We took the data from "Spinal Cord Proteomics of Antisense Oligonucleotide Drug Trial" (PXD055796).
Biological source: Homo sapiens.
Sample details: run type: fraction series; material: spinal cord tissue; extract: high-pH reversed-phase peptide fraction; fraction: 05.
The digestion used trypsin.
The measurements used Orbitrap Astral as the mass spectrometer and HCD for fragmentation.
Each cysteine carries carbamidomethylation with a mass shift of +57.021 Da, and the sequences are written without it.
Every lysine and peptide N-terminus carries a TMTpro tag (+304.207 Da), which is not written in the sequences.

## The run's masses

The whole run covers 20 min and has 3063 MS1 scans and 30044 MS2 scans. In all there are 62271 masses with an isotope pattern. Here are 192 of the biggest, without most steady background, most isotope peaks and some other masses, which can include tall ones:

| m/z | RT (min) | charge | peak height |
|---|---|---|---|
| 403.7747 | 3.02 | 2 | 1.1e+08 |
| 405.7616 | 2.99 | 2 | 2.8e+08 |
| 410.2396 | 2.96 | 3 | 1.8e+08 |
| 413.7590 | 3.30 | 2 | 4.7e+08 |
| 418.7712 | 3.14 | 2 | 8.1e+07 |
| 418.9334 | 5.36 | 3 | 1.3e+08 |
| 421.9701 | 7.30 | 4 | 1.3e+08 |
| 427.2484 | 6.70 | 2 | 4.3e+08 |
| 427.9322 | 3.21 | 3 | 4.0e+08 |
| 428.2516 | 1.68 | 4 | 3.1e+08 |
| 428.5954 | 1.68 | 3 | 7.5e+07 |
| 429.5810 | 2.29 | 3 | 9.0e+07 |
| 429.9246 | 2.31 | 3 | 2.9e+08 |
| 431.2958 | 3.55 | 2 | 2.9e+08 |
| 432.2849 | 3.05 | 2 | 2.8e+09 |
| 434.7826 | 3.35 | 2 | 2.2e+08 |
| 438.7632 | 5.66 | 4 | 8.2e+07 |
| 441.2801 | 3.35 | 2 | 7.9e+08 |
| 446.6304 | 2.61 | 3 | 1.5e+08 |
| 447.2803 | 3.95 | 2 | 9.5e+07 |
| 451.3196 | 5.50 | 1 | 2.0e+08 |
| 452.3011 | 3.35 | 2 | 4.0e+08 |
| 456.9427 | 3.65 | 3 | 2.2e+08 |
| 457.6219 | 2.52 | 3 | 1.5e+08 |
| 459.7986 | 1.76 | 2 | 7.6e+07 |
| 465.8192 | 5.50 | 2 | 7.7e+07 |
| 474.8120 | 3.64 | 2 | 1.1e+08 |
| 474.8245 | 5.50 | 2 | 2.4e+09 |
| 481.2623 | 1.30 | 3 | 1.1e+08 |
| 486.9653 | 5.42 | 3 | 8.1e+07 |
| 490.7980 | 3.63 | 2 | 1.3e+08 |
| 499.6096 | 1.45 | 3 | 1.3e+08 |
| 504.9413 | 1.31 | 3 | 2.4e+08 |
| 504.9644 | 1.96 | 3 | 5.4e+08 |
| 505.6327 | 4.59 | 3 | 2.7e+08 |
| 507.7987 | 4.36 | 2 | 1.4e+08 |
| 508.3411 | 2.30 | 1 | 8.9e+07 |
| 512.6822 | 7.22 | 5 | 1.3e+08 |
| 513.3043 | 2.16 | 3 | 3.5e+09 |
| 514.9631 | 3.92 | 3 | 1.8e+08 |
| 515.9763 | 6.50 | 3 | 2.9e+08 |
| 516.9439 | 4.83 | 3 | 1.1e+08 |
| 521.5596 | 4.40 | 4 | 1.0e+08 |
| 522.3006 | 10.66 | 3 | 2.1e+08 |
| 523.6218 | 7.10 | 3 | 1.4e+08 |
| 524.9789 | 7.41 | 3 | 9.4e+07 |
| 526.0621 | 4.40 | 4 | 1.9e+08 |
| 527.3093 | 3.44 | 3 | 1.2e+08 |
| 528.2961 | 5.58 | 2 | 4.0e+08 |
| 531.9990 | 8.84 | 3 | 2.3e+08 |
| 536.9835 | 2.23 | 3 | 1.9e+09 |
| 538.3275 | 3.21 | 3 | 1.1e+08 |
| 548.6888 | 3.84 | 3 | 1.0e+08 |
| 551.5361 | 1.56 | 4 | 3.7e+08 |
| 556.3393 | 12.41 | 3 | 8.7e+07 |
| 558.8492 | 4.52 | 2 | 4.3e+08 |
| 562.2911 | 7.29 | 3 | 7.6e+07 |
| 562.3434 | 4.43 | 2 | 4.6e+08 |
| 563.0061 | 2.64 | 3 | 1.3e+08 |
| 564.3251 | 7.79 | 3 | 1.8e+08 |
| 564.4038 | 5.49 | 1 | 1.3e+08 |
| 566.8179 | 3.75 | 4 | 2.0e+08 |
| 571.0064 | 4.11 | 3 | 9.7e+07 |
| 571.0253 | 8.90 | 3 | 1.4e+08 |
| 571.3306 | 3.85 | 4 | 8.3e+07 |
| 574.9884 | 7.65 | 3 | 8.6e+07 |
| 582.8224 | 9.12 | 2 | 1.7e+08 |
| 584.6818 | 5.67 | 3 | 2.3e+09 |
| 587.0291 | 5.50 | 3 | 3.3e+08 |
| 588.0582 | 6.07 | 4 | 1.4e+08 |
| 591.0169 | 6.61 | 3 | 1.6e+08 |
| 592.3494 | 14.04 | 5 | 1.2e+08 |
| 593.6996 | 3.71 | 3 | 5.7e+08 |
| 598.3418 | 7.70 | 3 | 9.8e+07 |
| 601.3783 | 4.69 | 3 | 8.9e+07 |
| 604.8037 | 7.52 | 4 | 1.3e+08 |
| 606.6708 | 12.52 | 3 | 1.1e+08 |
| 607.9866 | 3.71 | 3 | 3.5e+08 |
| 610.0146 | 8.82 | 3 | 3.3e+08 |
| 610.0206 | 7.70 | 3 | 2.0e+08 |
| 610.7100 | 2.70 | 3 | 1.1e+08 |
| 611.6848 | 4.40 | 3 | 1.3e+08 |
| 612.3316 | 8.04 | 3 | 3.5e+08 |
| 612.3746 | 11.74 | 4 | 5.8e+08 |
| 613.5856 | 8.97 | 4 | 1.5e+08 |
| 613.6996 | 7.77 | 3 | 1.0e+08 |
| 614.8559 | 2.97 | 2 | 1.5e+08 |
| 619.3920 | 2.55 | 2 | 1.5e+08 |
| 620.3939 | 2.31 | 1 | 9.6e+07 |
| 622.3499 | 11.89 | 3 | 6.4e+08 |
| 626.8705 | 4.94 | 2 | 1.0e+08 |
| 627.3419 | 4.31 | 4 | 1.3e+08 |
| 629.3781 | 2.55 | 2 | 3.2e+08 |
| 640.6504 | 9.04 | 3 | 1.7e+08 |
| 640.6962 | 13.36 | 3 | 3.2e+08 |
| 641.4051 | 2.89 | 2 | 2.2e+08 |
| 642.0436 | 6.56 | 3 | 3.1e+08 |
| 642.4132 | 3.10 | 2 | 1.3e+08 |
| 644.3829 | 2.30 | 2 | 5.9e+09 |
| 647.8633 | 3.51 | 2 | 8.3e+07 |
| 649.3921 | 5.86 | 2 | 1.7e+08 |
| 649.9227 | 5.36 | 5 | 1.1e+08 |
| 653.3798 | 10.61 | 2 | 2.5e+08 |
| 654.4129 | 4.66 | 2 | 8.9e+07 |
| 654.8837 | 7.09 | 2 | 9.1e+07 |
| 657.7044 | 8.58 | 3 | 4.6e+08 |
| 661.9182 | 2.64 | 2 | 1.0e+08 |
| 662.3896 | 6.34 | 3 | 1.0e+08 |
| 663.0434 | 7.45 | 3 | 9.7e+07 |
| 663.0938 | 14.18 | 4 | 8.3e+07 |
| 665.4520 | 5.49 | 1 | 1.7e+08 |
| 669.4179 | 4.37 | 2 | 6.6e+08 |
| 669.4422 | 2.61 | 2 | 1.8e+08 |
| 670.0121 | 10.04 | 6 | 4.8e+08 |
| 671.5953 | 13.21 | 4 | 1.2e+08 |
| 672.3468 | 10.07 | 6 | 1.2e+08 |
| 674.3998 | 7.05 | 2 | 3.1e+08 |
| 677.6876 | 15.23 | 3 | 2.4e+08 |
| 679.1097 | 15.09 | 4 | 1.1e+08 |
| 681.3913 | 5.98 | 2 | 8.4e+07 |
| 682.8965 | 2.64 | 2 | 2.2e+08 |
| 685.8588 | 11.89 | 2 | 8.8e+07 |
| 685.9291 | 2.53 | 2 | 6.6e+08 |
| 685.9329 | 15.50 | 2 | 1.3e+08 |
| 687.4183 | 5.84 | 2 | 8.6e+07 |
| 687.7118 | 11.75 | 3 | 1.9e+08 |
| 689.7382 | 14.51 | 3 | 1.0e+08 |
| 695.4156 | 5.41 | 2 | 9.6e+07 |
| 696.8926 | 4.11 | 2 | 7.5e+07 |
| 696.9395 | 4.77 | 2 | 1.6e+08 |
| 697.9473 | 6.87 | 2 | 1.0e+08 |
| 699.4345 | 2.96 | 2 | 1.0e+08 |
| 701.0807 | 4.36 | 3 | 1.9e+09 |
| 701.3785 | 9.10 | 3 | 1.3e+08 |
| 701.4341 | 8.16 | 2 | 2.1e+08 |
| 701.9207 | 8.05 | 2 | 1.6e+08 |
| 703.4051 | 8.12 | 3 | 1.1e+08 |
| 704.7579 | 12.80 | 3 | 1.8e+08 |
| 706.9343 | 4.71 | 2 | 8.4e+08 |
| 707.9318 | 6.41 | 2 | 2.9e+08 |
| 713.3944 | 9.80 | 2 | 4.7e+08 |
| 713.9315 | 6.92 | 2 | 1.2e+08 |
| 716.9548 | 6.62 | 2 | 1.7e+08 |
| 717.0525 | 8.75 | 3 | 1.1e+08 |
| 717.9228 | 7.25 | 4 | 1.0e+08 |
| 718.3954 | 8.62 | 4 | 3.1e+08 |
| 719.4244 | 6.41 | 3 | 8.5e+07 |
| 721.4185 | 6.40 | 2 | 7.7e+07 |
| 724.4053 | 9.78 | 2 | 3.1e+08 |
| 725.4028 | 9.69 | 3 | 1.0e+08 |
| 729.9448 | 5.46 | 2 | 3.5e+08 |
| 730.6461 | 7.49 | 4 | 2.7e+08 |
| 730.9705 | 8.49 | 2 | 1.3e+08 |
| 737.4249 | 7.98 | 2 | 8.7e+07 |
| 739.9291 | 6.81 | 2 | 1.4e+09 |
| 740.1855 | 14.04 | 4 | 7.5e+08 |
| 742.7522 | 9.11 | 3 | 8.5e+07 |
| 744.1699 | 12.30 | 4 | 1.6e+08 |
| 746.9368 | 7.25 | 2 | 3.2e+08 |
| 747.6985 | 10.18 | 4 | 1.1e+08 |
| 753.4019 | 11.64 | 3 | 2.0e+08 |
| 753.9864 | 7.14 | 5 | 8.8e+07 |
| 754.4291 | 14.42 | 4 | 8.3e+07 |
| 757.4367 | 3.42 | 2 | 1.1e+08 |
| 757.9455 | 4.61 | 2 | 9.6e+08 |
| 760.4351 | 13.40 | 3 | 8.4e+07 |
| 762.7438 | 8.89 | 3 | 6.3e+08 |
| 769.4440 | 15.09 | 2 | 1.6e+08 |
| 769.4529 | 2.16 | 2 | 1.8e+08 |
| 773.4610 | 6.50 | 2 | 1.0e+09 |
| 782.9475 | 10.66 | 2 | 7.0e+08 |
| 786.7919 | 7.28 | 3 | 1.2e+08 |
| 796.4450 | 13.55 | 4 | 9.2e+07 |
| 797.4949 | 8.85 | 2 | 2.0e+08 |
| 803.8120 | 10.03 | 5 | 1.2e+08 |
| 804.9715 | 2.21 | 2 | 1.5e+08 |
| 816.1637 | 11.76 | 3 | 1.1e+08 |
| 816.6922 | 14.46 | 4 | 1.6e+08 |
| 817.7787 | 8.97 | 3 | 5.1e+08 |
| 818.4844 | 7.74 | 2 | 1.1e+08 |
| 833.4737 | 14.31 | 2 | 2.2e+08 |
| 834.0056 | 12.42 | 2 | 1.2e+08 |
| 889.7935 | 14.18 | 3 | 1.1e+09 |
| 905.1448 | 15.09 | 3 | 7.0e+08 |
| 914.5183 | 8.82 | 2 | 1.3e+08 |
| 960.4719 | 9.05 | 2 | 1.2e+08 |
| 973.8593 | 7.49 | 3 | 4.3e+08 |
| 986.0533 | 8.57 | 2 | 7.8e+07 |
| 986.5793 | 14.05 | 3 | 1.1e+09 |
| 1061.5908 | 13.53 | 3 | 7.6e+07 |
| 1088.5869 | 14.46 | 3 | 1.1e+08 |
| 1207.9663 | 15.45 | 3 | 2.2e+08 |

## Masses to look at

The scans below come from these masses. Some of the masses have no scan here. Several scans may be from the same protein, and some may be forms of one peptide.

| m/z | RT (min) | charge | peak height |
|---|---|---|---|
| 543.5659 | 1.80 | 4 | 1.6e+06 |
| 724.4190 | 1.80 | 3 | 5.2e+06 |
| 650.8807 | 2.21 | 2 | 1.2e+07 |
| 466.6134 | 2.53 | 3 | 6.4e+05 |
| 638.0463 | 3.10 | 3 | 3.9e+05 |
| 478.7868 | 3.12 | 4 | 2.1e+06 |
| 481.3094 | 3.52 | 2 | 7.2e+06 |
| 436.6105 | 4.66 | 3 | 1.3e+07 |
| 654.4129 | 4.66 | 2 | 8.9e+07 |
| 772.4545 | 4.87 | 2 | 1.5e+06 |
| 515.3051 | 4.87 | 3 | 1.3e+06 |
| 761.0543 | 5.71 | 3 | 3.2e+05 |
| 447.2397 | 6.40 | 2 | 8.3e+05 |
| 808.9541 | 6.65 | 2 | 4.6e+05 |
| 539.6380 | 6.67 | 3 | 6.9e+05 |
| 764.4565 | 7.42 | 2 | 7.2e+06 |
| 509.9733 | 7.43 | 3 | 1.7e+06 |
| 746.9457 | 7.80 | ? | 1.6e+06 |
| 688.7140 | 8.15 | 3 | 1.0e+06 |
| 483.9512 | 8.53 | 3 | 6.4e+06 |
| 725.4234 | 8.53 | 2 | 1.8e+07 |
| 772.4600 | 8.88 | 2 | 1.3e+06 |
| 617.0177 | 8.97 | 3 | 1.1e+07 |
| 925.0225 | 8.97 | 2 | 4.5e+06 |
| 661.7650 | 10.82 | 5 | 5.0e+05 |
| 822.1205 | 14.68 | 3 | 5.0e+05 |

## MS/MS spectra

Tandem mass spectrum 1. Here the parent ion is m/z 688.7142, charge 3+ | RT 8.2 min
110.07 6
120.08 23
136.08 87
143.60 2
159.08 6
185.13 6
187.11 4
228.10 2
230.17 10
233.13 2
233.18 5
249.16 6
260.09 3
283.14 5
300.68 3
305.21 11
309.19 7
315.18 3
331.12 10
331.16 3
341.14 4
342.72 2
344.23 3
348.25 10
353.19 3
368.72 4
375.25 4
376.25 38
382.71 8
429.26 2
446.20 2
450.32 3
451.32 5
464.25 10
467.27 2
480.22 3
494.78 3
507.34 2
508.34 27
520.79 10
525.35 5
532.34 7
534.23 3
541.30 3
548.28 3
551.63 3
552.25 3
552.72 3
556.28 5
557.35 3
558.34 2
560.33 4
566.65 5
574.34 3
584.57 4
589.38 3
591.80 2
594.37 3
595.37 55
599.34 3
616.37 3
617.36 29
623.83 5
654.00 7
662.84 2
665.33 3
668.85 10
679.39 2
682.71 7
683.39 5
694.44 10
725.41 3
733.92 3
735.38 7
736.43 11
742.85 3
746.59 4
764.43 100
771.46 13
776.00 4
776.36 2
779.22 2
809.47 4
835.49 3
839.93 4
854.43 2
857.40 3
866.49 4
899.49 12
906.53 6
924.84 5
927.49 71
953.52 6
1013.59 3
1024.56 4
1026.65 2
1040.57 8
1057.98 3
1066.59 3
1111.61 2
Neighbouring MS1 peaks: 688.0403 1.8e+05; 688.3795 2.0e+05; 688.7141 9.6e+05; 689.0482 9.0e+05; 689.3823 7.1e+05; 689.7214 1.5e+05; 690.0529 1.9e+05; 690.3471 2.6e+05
What it could be: {"APSGFYIASGDVSGK": "99%"}
Peak labels: y1 451.32, y2 508.34, y3 595.37, y4 694.44, y5 809.47, y6 866.49, y7 953.52, y8 1024.56, b1 376.25, b3 560.33, b4 617.36, b5 764.43, b6 927.49, b7 1040.57, b8 1111.61, b4-18 599.34, a1 348.25, a3 532.34, a5 736.43, a6 899.49, precursor-18^3+ 682.71, int(AS) 159.08, int(IA) 185.13, int(VS) 187.11, int(SGD) 260.09, int(ASGD) 331.12, int(PSGFYI) 665.33, F immonium 120.08, Y immonium 136.08, intact tag 305.21

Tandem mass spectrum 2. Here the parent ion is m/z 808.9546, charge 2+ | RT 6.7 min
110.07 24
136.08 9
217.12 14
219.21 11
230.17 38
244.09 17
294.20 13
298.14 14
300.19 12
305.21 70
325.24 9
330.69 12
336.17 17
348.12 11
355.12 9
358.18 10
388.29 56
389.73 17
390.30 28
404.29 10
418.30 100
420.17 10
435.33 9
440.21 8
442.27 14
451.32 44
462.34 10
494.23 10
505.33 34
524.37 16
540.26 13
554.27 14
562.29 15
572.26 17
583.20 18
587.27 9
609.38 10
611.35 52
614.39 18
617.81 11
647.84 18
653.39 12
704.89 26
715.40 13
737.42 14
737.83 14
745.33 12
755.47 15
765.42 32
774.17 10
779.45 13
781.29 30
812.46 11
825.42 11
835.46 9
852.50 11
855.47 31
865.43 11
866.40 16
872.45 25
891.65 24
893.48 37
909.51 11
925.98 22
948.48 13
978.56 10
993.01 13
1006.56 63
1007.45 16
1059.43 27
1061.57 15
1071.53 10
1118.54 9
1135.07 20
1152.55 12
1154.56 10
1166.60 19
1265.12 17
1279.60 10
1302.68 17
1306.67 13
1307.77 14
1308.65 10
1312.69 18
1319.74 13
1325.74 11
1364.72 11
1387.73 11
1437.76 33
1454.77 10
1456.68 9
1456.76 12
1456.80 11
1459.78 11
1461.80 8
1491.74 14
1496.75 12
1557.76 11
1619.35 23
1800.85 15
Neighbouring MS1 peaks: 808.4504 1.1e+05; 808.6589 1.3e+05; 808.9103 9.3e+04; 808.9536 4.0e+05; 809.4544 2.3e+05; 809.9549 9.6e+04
What it could be: {"LSMEQICK": "99%"}
Peak labels: y1 451.32, y2 611.35, y4 852.50, b1 418.30, b2 505.33, b4 765.42, b5 893.48, b6 1006.56, b7 1166.60, y4-17 835.46, a1 390.30, a4 737.42, int(SME) 348.12, intact tag 305.21

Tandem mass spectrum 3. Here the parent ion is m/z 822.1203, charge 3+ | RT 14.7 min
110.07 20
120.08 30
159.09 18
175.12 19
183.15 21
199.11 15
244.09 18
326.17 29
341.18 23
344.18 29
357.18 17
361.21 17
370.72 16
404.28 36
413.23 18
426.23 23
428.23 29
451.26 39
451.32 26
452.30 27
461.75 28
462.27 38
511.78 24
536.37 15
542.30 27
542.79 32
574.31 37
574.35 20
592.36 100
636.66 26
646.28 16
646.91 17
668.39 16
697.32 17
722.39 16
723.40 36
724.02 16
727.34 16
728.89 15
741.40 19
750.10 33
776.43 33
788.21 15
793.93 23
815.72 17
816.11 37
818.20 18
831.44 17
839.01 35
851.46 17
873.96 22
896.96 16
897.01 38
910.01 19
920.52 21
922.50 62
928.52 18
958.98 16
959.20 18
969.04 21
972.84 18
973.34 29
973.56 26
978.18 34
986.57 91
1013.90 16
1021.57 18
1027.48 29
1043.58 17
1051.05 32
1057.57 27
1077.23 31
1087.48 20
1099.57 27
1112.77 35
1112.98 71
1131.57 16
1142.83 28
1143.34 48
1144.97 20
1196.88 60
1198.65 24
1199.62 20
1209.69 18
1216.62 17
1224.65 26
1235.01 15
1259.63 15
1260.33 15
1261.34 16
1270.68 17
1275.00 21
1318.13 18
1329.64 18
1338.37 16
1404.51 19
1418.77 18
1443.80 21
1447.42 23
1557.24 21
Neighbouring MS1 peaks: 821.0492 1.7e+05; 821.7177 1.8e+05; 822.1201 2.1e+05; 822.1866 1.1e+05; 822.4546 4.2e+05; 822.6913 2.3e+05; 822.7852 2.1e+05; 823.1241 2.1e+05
What it could be: {"VTSMQAVINETPLPIDLYR": "99%"}
Peak labels: y1 175.12, y3 451.26, y6 776.43, y8 986.57, y12 1443.80, y12^2+ 722.39, b1 404.28, b3 592.36, b4 723.40, b5 851.46, b6 922.50, b7 1021.57, y10-18 1198.65, y10-17 1199.62, b3-18 574.35, precursor-18^3+ 816.11, int(PID) 326.17, int(INE) 357.18

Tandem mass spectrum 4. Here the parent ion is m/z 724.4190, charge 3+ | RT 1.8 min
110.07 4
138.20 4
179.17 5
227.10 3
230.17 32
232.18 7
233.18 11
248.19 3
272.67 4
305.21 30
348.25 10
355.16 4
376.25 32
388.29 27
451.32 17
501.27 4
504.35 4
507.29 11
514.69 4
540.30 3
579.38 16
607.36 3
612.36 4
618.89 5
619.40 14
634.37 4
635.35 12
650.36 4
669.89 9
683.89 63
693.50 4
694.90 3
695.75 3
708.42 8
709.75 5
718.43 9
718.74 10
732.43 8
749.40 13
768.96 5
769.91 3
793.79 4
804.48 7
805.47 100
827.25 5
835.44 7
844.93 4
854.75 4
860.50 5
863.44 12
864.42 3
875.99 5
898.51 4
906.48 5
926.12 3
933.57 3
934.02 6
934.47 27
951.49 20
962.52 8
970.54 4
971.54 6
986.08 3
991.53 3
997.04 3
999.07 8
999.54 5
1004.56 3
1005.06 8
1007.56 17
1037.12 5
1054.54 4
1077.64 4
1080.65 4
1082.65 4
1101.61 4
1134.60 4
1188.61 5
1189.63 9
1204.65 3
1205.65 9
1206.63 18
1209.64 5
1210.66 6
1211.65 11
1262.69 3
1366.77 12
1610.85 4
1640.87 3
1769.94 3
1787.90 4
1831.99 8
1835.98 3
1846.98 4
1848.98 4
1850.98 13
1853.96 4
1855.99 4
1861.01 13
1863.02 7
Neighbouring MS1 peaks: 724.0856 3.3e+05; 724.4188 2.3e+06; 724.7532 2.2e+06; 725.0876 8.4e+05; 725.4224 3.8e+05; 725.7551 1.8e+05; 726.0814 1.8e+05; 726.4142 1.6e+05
What it could be: {"AMQNNAKPEQK": "99%"}
Peak labels: y1 451.32, y2 579.38, y3 708.42, y4 805.47, y5^2+ 619.40, y10^2+ 898.51, b1 376.25, b2 507.29, b3 635.35, b4 749.40, b5 863.44, b6 934.47, b7 1366.77, b7^2+ 683.89, a1 348.25, a3 607.36, a5 835.44, a6 906.48, precursor-17^3+ 718.74, int(PE) 227.10, int(PEQ) 355.16, int(AK) 504.35, int(NNAK) 732.43, intact tag 305.21

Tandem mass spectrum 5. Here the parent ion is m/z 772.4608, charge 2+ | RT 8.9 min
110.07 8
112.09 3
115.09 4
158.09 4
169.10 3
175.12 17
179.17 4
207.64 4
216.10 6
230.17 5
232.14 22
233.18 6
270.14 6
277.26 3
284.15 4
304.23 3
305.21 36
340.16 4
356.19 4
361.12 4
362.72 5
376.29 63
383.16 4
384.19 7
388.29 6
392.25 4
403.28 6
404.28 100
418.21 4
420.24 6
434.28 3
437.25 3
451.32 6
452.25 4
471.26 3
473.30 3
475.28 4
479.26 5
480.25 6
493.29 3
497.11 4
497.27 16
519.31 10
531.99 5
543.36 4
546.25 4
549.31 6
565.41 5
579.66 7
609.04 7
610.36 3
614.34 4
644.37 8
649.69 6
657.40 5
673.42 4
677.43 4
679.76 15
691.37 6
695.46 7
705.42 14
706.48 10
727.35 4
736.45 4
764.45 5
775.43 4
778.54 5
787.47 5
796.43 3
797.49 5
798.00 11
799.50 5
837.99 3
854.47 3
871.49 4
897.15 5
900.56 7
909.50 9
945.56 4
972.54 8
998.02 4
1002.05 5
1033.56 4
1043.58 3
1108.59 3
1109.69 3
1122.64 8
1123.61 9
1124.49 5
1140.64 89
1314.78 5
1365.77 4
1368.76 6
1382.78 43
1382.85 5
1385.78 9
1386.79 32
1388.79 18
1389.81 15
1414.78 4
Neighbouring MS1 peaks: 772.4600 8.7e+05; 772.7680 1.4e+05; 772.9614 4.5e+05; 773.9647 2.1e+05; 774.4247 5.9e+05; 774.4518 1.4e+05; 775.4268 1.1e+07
What it could be: {"VPATNLILGEGR": "99%"}
Peak labels: y1 175.12, y2 232.14, y4 418.21, y6 644.37, y8 871.49, y9 972.54, y10 1043.58, y11 1140.64, b1 404.28, b4 673.42, b5 787.47, b6 900.56, y1-17 158.09, y8-17 854.47, y11-18 1122.64, y11-17 1123.61, b8-17 1109.69, a1 376.29, int(PAT) 270.14, int(PATN) 384.19, int(PATNL) 497.27, int(PATNLI) 610.36, R-17 immonium 112.09, intact tag 305.21

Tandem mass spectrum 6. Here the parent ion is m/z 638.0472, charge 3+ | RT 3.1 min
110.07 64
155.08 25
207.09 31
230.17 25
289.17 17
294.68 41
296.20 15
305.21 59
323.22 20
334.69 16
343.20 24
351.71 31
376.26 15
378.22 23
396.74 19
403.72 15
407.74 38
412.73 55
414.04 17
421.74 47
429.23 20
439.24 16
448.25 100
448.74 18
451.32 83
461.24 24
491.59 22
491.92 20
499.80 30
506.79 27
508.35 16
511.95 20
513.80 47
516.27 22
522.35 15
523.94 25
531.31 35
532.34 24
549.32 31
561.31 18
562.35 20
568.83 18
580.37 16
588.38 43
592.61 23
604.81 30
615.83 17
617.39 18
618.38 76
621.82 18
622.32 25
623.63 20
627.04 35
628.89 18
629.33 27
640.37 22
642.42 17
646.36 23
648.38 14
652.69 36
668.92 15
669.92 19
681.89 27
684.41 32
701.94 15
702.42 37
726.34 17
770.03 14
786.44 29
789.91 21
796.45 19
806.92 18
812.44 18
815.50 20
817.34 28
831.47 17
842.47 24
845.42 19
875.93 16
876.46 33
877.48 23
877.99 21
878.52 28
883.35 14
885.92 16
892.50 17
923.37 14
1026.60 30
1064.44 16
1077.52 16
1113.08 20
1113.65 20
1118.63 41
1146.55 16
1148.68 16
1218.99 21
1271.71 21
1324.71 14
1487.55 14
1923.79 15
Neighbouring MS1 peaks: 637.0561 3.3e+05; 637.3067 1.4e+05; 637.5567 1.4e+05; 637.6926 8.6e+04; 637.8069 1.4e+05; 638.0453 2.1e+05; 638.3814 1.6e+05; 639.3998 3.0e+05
What it could be: {"ALEHSALAINHK": "99%"}
Peak labels: y1 451.32, y2 588.38, y3 702.42, y3^2+ 351.71, y4 815.50, b3 618.38, b4^2+ 378.22, b5 842.47, b5^2+ 421.74, b7^2+ 513.80, b8^2+ 549.32, y3-18 684.41, y3-17^2+ 343.20, b5-18^2+ 412.73, b6-18^2+ 448.25, H immonium 110.07, intact tag 305.21

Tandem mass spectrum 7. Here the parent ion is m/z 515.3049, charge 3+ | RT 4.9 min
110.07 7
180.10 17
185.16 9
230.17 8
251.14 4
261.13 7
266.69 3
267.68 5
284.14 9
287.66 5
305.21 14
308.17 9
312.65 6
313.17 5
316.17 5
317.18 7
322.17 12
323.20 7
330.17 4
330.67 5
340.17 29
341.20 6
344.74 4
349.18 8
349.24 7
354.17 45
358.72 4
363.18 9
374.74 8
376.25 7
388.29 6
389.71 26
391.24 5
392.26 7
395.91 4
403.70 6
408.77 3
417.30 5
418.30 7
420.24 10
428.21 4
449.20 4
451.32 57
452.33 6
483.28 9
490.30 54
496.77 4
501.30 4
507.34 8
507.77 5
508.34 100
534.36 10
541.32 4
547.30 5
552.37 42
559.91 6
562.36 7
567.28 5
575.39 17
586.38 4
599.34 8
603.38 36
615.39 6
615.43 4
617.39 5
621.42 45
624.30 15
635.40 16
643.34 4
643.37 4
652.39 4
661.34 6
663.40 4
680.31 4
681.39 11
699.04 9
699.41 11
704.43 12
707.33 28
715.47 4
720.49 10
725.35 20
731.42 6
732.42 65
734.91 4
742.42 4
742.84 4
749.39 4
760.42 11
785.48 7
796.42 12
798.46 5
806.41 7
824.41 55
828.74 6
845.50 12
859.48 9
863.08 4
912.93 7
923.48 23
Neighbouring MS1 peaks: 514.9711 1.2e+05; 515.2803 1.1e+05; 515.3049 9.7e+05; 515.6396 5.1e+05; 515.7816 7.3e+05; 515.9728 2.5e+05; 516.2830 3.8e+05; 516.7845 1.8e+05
What it could be: {"DM(ox)GTVVLGK": "99%"}
Peak labels: y1 451.32, y2 508.34, y3 621.42, y4 720.49, b1 420.24, b2 567.28, b3 624.30, b4 725.35, b5 824.41, b6 923.48, b4-64 661.34, b4-18 707.33, b5-18 806.41, b6-64 859.48, a5 796.42, intact tag 305.21

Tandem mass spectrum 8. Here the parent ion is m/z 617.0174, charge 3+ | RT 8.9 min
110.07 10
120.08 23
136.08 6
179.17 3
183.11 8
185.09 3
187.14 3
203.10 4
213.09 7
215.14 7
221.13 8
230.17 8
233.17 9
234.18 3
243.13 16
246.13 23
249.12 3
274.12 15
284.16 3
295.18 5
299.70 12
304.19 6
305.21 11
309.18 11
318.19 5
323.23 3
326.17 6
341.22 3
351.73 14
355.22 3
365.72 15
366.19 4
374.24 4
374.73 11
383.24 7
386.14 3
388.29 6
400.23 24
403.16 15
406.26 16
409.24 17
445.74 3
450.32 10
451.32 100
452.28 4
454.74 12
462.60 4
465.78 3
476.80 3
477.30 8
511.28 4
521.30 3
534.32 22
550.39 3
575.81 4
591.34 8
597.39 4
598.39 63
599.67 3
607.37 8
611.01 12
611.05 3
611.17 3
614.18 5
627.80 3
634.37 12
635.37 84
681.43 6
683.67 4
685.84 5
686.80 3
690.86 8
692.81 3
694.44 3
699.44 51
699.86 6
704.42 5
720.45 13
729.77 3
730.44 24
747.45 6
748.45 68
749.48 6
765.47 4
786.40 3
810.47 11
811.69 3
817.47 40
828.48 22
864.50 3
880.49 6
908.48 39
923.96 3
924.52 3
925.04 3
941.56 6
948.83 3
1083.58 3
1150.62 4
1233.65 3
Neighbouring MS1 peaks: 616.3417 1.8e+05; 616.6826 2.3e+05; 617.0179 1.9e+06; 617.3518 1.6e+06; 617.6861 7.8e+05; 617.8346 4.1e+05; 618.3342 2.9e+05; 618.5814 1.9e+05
What it could be: {"TAGTICLETFK": "99%"}
Peak labels: y1 451.32, y2 598.39, y2^2+ 299.70, y3 699.44, y4 828.48, y5 941.56, b1 406.26, b2 477.30, b3 534.32, b4 635.37, b5 748.45, b6 908.48, b8 1150.62, y3-18 681.43, y3-18^2+ 341.22, y4-18 810.47, y6-18 1083.58, b5-18 730.44, b9-18 1233.65, a4 607.37, a5 720.45, a6 880.49, precursor-18^3+ 611.01, int(TI-28) 187.14, int(TI) 215.14, int(TF-28) 221.13, int(LE) 243.13, int(IC-28) 246.13, int(TF) 249.12, int(IC) 274.12, int(CLE) 403.16, F immonium 120.08, intact tag 305.21

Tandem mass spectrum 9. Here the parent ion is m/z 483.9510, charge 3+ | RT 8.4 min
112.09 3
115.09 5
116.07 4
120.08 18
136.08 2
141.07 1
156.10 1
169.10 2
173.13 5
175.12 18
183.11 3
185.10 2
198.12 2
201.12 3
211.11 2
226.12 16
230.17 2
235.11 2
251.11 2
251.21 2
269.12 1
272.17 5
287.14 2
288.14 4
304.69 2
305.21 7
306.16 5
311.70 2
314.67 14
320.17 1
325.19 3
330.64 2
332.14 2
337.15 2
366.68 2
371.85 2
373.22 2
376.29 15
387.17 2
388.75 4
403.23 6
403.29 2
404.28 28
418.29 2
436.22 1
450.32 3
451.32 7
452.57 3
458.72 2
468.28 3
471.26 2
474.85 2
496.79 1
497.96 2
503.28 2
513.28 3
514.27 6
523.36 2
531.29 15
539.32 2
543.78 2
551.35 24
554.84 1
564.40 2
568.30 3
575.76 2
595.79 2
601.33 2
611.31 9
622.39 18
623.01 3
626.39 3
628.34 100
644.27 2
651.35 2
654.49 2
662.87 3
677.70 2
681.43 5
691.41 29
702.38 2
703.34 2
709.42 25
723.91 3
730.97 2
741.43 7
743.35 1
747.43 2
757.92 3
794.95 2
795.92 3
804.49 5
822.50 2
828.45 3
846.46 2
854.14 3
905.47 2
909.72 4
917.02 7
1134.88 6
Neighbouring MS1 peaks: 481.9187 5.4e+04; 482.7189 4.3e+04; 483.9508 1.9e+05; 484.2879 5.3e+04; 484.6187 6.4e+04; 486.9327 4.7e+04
What it could be: {"VFASLPQVER": "99%"}
Peak labels: y1 175.12, y3 403.23, y4 531.29, y5 628.34, y5^2+ 314.67, y6 741.43, y7 828.45, b1 404.28, b2 551.35, b3 622.39, b4 709.42, b5 822.50, y2-17 287.14, y4-18 513.28, y5-17 611.31, y5-17^2+ 306.16, b4-18 691.41, b5-18 804.49, a1 376.29, a2 523.36, int(SL-28) 173.13, int(SL-18) 183.11, int(PQ-28) 198.12, int(SL) 201.12, int(PQ) 226.12, int(PQV) 325.19, R-17 immonium 112.09, F immonium 120.08, intact tag 305.21

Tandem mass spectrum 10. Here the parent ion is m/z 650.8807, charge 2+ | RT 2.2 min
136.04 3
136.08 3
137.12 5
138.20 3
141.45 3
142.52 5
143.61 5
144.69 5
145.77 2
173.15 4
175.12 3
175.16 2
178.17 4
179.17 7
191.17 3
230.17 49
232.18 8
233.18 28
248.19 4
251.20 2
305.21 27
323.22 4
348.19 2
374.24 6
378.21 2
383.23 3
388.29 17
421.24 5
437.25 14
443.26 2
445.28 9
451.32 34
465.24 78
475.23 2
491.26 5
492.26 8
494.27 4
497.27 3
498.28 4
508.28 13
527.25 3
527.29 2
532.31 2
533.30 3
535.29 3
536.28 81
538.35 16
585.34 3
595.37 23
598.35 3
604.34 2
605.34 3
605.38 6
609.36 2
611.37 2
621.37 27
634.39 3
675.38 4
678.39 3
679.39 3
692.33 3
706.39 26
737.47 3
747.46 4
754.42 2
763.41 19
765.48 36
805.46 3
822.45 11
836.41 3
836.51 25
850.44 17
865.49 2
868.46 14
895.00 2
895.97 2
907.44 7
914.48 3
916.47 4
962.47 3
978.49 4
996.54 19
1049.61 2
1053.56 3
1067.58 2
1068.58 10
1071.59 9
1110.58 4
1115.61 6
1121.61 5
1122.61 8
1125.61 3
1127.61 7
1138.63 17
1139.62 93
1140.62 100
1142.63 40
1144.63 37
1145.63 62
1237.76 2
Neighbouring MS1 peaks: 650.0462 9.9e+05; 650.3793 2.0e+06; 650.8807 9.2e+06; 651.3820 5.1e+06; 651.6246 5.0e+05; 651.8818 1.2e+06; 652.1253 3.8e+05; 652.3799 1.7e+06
What it could be: {"CALGGSK": "90%"}
Peak labels: y1 451.32, y2 538.35, y3 595.37, y5 765.48, y6 836.51, b1 465.24, b2 536.28, b4 706.39, b5 763.41, b6 850.44, y4-18 634.39, y5-18 747.46, y5-18^2+ 374.24, a1 437.25, a2 508.28, a3 621.37, a4 678.39, a6 822.45, intact tag 305.21

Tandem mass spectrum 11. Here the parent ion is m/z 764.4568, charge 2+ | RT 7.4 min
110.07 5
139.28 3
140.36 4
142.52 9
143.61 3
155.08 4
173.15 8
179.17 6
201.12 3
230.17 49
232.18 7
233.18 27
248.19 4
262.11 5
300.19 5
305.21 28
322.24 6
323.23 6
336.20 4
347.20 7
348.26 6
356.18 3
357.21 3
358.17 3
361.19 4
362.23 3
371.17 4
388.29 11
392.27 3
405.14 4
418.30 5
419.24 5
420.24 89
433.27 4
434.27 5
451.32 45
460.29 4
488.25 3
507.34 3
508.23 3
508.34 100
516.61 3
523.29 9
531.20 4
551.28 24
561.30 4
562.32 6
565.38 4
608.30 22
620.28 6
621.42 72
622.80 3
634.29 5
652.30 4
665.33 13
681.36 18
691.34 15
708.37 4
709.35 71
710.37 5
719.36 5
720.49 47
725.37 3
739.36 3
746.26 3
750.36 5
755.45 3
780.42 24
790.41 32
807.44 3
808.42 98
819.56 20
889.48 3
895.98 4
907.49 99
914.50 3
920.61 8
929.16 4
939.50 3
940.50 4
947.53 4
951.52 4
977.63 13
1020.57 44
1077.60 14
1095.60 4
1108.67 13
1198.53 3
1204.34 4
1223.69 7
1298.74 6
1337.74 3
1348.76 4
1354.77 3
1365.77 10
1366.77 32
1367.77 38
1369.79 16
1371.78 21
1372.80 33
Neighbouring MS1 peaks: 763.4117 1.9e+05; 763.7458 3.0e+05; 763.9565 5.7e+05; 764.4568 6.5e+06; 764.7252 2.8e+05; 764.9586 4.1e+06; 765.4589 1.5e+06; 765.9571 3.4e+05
Relative to scan 7, this peptide measures about 15.99 Da lighter. The peaks in common include that scan's b1, y1, y2, y3 and y4. Shifted by that mass: scan 7's b2 to 551.28, b3 to 608.30, b4 to 709.35, b5 to 808.42, b6 to 907.49.
What it could be: {"DMGTVVLGK": "99%"}
Peak labels: y1 451.32, y2 508.34, y3 621.42, y4 720.49, y5 819.56, y6 920.61, y7 977.63, y8 1108.67, b1 420.24, b2 551.28, b3 608.30, b4 709.35, b5 808.42, b6 907.49, b7 1020.57, b8 1077.60, b4-18 691.34, b5-18 790.41, b6-18 889.48, a2 523.29, a4 681.36, a5 780.42, precursor-18^2+ 755.45, int(TV) 201.12, int(TVV) 300.19, intact tag 305.21

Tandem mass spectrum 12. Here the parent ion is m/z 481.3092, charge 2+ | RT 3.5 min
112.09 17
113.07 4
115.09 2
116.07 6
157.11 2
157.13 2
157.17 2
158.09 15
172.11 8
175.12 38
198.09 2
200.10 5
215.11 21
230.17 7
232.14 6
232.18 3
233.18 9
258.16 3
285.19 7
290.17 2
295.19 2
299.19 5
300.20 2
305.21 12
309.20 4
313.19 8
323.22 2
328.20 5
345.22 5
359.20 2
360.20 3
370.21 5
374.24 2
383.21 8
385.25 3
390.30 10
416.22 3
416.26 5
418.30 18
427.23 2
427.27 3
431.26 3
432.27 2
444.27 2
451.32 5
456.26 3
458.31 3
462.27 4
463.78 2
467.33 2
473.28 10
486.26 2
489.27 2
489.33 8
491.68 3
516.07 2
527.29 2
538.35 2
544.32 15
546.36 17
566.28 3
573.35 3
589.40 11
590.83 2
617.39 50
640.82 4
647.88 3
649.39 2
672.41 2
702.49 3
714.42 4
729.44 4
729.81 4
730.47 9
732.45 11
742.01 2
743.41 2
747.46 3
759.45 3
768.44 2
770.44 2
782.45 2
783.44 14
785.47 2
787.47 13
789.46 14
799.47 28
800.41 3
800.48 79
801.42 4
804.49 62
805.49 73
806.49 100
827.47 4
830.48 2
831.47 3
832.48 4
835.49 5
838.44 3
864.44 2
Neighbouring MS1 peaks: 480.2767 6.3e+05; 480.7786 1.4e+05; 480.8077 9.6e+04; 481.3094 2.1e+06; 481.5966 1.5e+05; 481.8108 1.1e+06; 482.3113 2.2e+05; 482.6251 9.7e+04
What it could be: {"LAGALGR": "99%"}
Peak labels: y1 175.12, y2 232.14, y3 345.22, y4 416.26, y5 473.28, y6 544.32, b1 418.30, b2 489.33, b3 546.36, b4 617.39, b5 730.47, y1-18 157.11, y1-17 158.09, y2-17 215.11, y3-17 328.20, y5-17 456.26, y6-17 527.29, a1 390.30, a4 589.40, int(AGA) 200.10, int(AGAL) 313.19, R-17 immonium 112.09, intact tag 305.21

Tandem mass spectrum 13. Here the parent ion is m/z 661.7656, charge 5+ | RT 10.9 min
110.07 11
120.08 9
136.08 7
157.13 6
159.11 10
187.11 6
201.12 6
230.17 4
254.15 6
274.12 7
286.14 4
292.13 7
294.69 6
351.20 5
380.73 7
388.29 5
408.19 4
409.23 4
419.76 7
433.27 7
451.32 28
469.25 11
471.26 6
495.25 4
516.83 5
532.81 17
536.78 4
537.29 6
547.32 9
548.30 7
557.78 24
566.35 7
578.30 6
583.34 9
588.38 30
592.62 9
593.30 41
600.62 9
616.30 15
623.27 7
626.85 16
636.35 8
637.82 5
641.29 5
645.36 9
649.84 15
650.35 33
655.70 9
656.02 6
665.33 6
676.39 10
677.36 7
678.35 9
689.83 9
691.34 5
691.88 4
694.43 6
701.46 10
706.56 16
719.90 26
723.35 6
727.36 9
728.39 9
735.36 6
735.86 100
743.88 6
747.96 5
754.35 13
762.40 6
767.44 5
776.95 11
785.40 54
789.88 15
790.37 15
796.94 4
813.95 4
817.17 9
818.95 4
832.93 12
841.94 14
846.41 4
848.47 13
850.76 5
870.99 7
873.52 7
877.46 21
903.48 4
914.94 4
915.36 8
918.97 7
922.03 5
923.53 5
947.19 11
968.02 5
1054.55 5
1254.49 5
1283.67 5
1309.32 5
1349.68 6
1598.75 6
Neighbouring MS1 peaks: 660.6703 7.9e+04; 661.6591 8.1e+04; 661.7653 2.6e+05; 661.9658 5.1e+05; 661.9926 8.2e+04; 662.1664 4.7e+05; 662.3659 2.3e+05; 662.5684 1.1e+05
What it could be: {"GANPGFHEAIGDVLALSVSTPEHLHK": "99%"}
Peak labels: y1 451.32, y2 588.38, y2^2+ 294.69, y3 701.46, y4^2+ 419.76, y6^2+ 532.81, y7^2+ 583.34, y8^2+ 626.85, y9^2+ 676.39, y10^2+ 719.90, b2 433.27, b3 547.32, b8^2+ 557.78, b9^2+ 593.30, b10^2+ 649.84, b11^2+ 678.35, b12^2+ 735.86, b13^2+ 785.40, b14^2+ 841.94, b15^2+ 877.46, y11-18^2+ 767.44, b12-17^2+ 727.36, b14-18^2+ 832.93, int(SV-28) 159.11, int(SV) 187.11, int(LS) 201.12, H immonium 110.07, F immonium 120.08

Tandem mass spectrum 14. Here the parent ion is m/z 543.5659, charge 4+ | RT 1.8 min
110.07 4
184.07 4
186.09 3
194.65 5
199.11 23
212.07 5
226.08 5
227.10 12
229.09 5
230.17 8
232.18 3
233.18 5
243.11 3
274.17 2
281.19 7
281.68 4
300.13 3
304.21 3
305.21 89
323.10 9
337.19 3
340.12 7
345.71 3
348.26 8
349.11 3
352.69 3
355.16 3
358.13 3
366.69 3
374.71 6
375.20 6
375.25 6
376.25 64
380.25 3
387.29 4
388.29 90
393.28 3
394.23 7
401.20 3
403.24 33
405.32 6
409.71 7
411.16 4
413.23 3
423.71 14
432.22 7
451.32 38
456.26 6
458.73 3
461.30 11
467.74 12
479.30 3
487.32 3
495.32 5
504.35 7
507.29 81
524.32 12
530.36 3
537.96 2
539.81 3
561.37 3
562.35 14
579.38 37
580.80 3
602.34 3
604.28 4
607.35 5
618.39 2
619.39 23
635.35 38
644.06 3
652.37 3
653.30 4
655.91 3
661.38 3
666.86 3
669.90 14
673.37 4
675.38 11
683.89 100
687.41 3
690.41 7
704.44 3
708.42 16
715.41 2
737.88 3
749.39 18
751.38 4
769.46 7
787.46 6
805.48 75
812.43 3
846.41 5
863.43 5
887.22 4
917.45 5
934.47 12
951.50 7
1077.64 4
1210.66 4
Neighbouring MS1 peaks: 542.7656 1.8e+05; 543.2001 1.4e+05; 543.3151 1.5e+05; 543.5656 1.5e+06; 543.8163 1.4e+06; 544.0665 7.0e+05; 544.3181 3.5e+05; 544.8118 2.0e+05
Same neutral mass as scan 4, at another charge and at about the same time. Shared peaks include scan 4's b5, b6, b7^2+, y1, y2, y3, y4 and y5^2+.
What it could be: {"AMQNNAKPEQK": "99%"}
Peak labels: y1 451.32, y2 579.38, y3 708.42, y4 805.48, y4^2+ 403.24, y5^2+ 619.39, b1 376.25, b2 507.29, b3 635.35, b4 749.39, b5 863.43, b6 934.47, b7^2+ 683.89, y2-18 561.37, y2-17 562.35, y2-17^2+ 281.68, y3-18 690.41, y3-18^2+ 345.71, y4-18 787.46, y4-18^2+ 394.23, b5-17 846.41, b6-17 917.45, b7-17^2+ 675.38, a1 348.26, a2 479.30, a3 607.35, int(NA) 186.09, int(PE-28) 199.11, int(PE) 227.10, int(NN) 229.09, int(QN) 243.11, int(NNA) 300.13, int(PEQ) 355.16, int(AK) 504.35, int(KP) 530.36, int(NAK) 618.39, intact tag 305.21

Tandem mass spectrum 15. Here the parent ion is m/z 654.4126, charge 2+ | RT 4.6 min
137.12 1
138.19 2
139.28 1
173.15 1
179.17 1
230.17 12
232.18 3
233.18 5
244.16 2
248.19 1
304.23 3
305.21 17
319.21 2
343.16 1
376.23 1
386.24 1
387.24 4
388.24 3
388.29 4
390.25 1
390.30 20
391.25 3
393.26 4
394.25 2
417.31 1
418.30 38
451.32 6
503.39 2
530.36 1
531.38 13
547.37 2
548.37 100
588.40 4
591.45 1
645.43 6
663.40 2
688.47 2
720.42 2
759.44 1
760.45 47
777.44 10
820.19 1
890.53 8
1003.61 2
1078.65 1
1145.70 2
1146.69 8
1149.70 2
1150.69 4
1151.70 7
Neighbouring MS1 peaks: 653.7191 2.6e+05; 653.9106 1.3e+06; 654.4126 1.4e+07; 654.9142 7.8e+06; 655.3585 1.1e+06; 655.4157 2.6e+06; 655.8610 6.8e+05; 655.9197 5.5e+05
What it could be: {"IIGGDPK": "99%"}
Peak labels: y1 451.32, y2 548.37, y3 663.40, y4 720.42, y5 777.44, y6 890.53, b1 418.30, b2 531.38, b3 588.40, b4 645.43, b5 760.45, y2-18 530.36, a1 390.30, a2 503.39, int(IGGD) 343.16, intact tag 305.21

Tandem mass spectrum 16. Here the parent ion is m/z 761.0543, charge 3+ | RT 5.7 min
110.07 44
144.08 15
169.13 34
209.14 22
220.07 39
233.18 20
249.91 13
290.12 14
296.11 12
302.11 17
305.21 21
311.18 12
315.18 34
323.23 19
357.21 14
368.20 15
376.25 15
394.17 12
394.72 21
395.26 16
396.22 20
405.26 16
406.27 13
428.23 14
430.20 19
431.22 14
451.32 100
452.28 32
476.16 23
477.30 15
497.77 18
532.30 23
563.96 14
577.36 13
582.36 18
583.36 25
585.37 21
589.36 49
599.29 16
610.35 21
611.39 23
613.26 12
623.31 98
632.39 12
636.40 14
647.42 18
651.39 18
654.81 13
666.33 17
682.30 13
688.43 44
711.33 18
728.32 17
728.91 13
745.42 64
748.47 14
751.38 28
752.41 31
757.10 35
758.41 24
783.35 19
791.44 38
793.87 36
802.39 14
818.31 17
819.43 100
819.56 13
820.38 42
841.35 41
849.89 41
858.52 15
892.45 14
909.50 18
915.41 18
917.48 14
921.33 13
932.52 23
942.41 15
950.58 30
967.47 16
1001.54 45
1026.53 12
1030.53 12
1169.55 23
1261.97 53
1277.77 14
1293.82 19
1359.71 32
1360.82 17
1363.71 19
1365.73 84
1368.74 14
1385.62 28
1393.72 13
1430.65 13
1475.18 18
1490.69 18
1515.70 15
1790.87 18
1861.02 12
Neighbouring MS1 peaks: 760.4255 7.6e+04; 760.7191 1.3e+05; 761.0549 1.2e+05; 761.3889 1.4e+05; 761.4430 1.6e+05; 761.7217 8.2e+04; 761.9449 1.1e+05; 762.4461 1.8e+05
What it could be: {"ASCPVLCSGNGQYMK via the M+1 peak": "99%"}
Peak labels: y1 451.32, y2 582.36, y3 745.42, b1 376.25, b3 623.31, b5 819.43, b6 932.52, a5 791.44, intact tag 305.21, y2 isotope 583.36

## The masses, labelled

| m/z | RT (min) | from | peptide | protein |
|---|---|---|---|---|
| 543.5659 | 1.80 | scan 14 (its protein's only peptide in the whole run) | AMQNNAKPEQK | ADRM1 (rests on one peptide) |
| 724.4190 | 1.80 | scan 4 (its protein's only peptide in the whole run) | AMQNNAKPEQK | ADRM1 (rests on one peptide) |
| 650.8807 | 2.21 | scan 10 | CALGGSK | WDR1 |
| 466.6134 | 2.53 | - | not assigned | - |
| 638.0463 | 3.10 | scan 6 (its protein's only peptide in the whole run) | ALEHSALAINHK | CTPS2 (or a close relative) (rests on one peptide) |
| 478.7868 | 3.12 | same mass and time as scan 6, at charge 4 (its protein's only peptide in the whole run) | ALEHSALAINHK | CTPS2 (or a close relative) (rests on one peptide) |
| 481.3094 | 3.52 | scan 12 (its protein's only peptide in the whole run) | LAGALGR | UGT8 (rests on one peptide) |
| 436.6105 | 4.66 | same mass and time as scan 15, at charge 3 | IIGGDPK | WDR1 |
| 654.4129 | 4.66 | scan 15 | IIGGDPK | WDR1 |
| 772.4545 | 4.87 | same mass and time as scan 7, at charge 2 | DM(ox)GTVVLGK | GSPT2 (or a close relative) |
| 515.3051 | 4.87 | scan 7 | DM(ox)GTVVLGK | GSPT2 (or a close relative) |
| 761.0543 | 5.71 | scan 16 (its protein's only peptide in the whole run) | ASCPVLCSGNGQYMK via the M+1 peak | TENM4 (rests on one peptide) |
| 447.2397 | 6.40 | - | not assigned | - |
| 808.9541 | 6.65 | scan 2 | LSMEQICK | SIK3 |
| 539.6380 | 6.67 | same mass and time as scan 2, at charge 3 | LSMEQICK | SIK3 |
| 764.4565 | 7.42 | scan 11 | DMGTVVLGK | GSPT2 (or a close relative) |
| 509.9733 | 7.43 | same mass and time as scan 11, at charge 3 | DMGTVVLGK | GSPT2 (or a close relative) |
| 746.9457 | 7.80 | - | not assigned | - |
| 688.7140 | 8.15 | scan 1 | APSGFYIASGDVSGK | WDR1 |
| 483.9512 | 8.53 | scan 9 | VFASLPQVER | WDR1 |
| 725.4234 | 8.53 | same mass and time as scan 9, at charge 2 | VFASLPQVER | WDR1 |
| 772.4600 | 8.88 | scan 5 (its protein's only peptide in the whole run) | VPATNLILGEGR | ACAD11 (rests on one peptide) |
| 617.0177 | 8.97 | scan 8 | TAGTICLETFK | GSPT2 (or a close relative) |
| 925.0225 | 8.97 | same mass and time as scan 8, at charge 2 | TAGTICLETFK | GSPT2 (or a close relative) |
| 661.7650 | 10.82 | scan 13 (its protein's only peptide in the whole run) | GANPGFHEAIGDVLALSVSTPEHLHK | ACE (rests on one peptide) |
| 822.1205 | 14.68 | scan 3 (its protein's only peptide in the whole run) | VTSMQAVINETPLPIDLYR | TENM4 (or a close relative) (rests on one peptide) |

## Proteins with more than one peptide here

- Scans 1, 9, 10 and 15: 4 peptides of WD repeat-containing protein 1 (WDR1, O75083). These scans cover residues 8-17, 22-28, 67-81 and 225-231 of its 606 residues.
- Scans 3 and 16: 2 peptides of Teneurin-4 (TENM4, Q6N022). These scans cover residues 595-609 and 2091-2109 of its 2769 residues. 1 of the peptides could also come from a close relative.
- Scans 7, 8 and 11: 2 peptides of Eukaryotic peptide chain release factor GTP-binding subunit ERF3B (GSPT2, Q8IYD1). These scans cover residues 441-449 and 588-598 of its 628 residues. Each could also come from a close relative.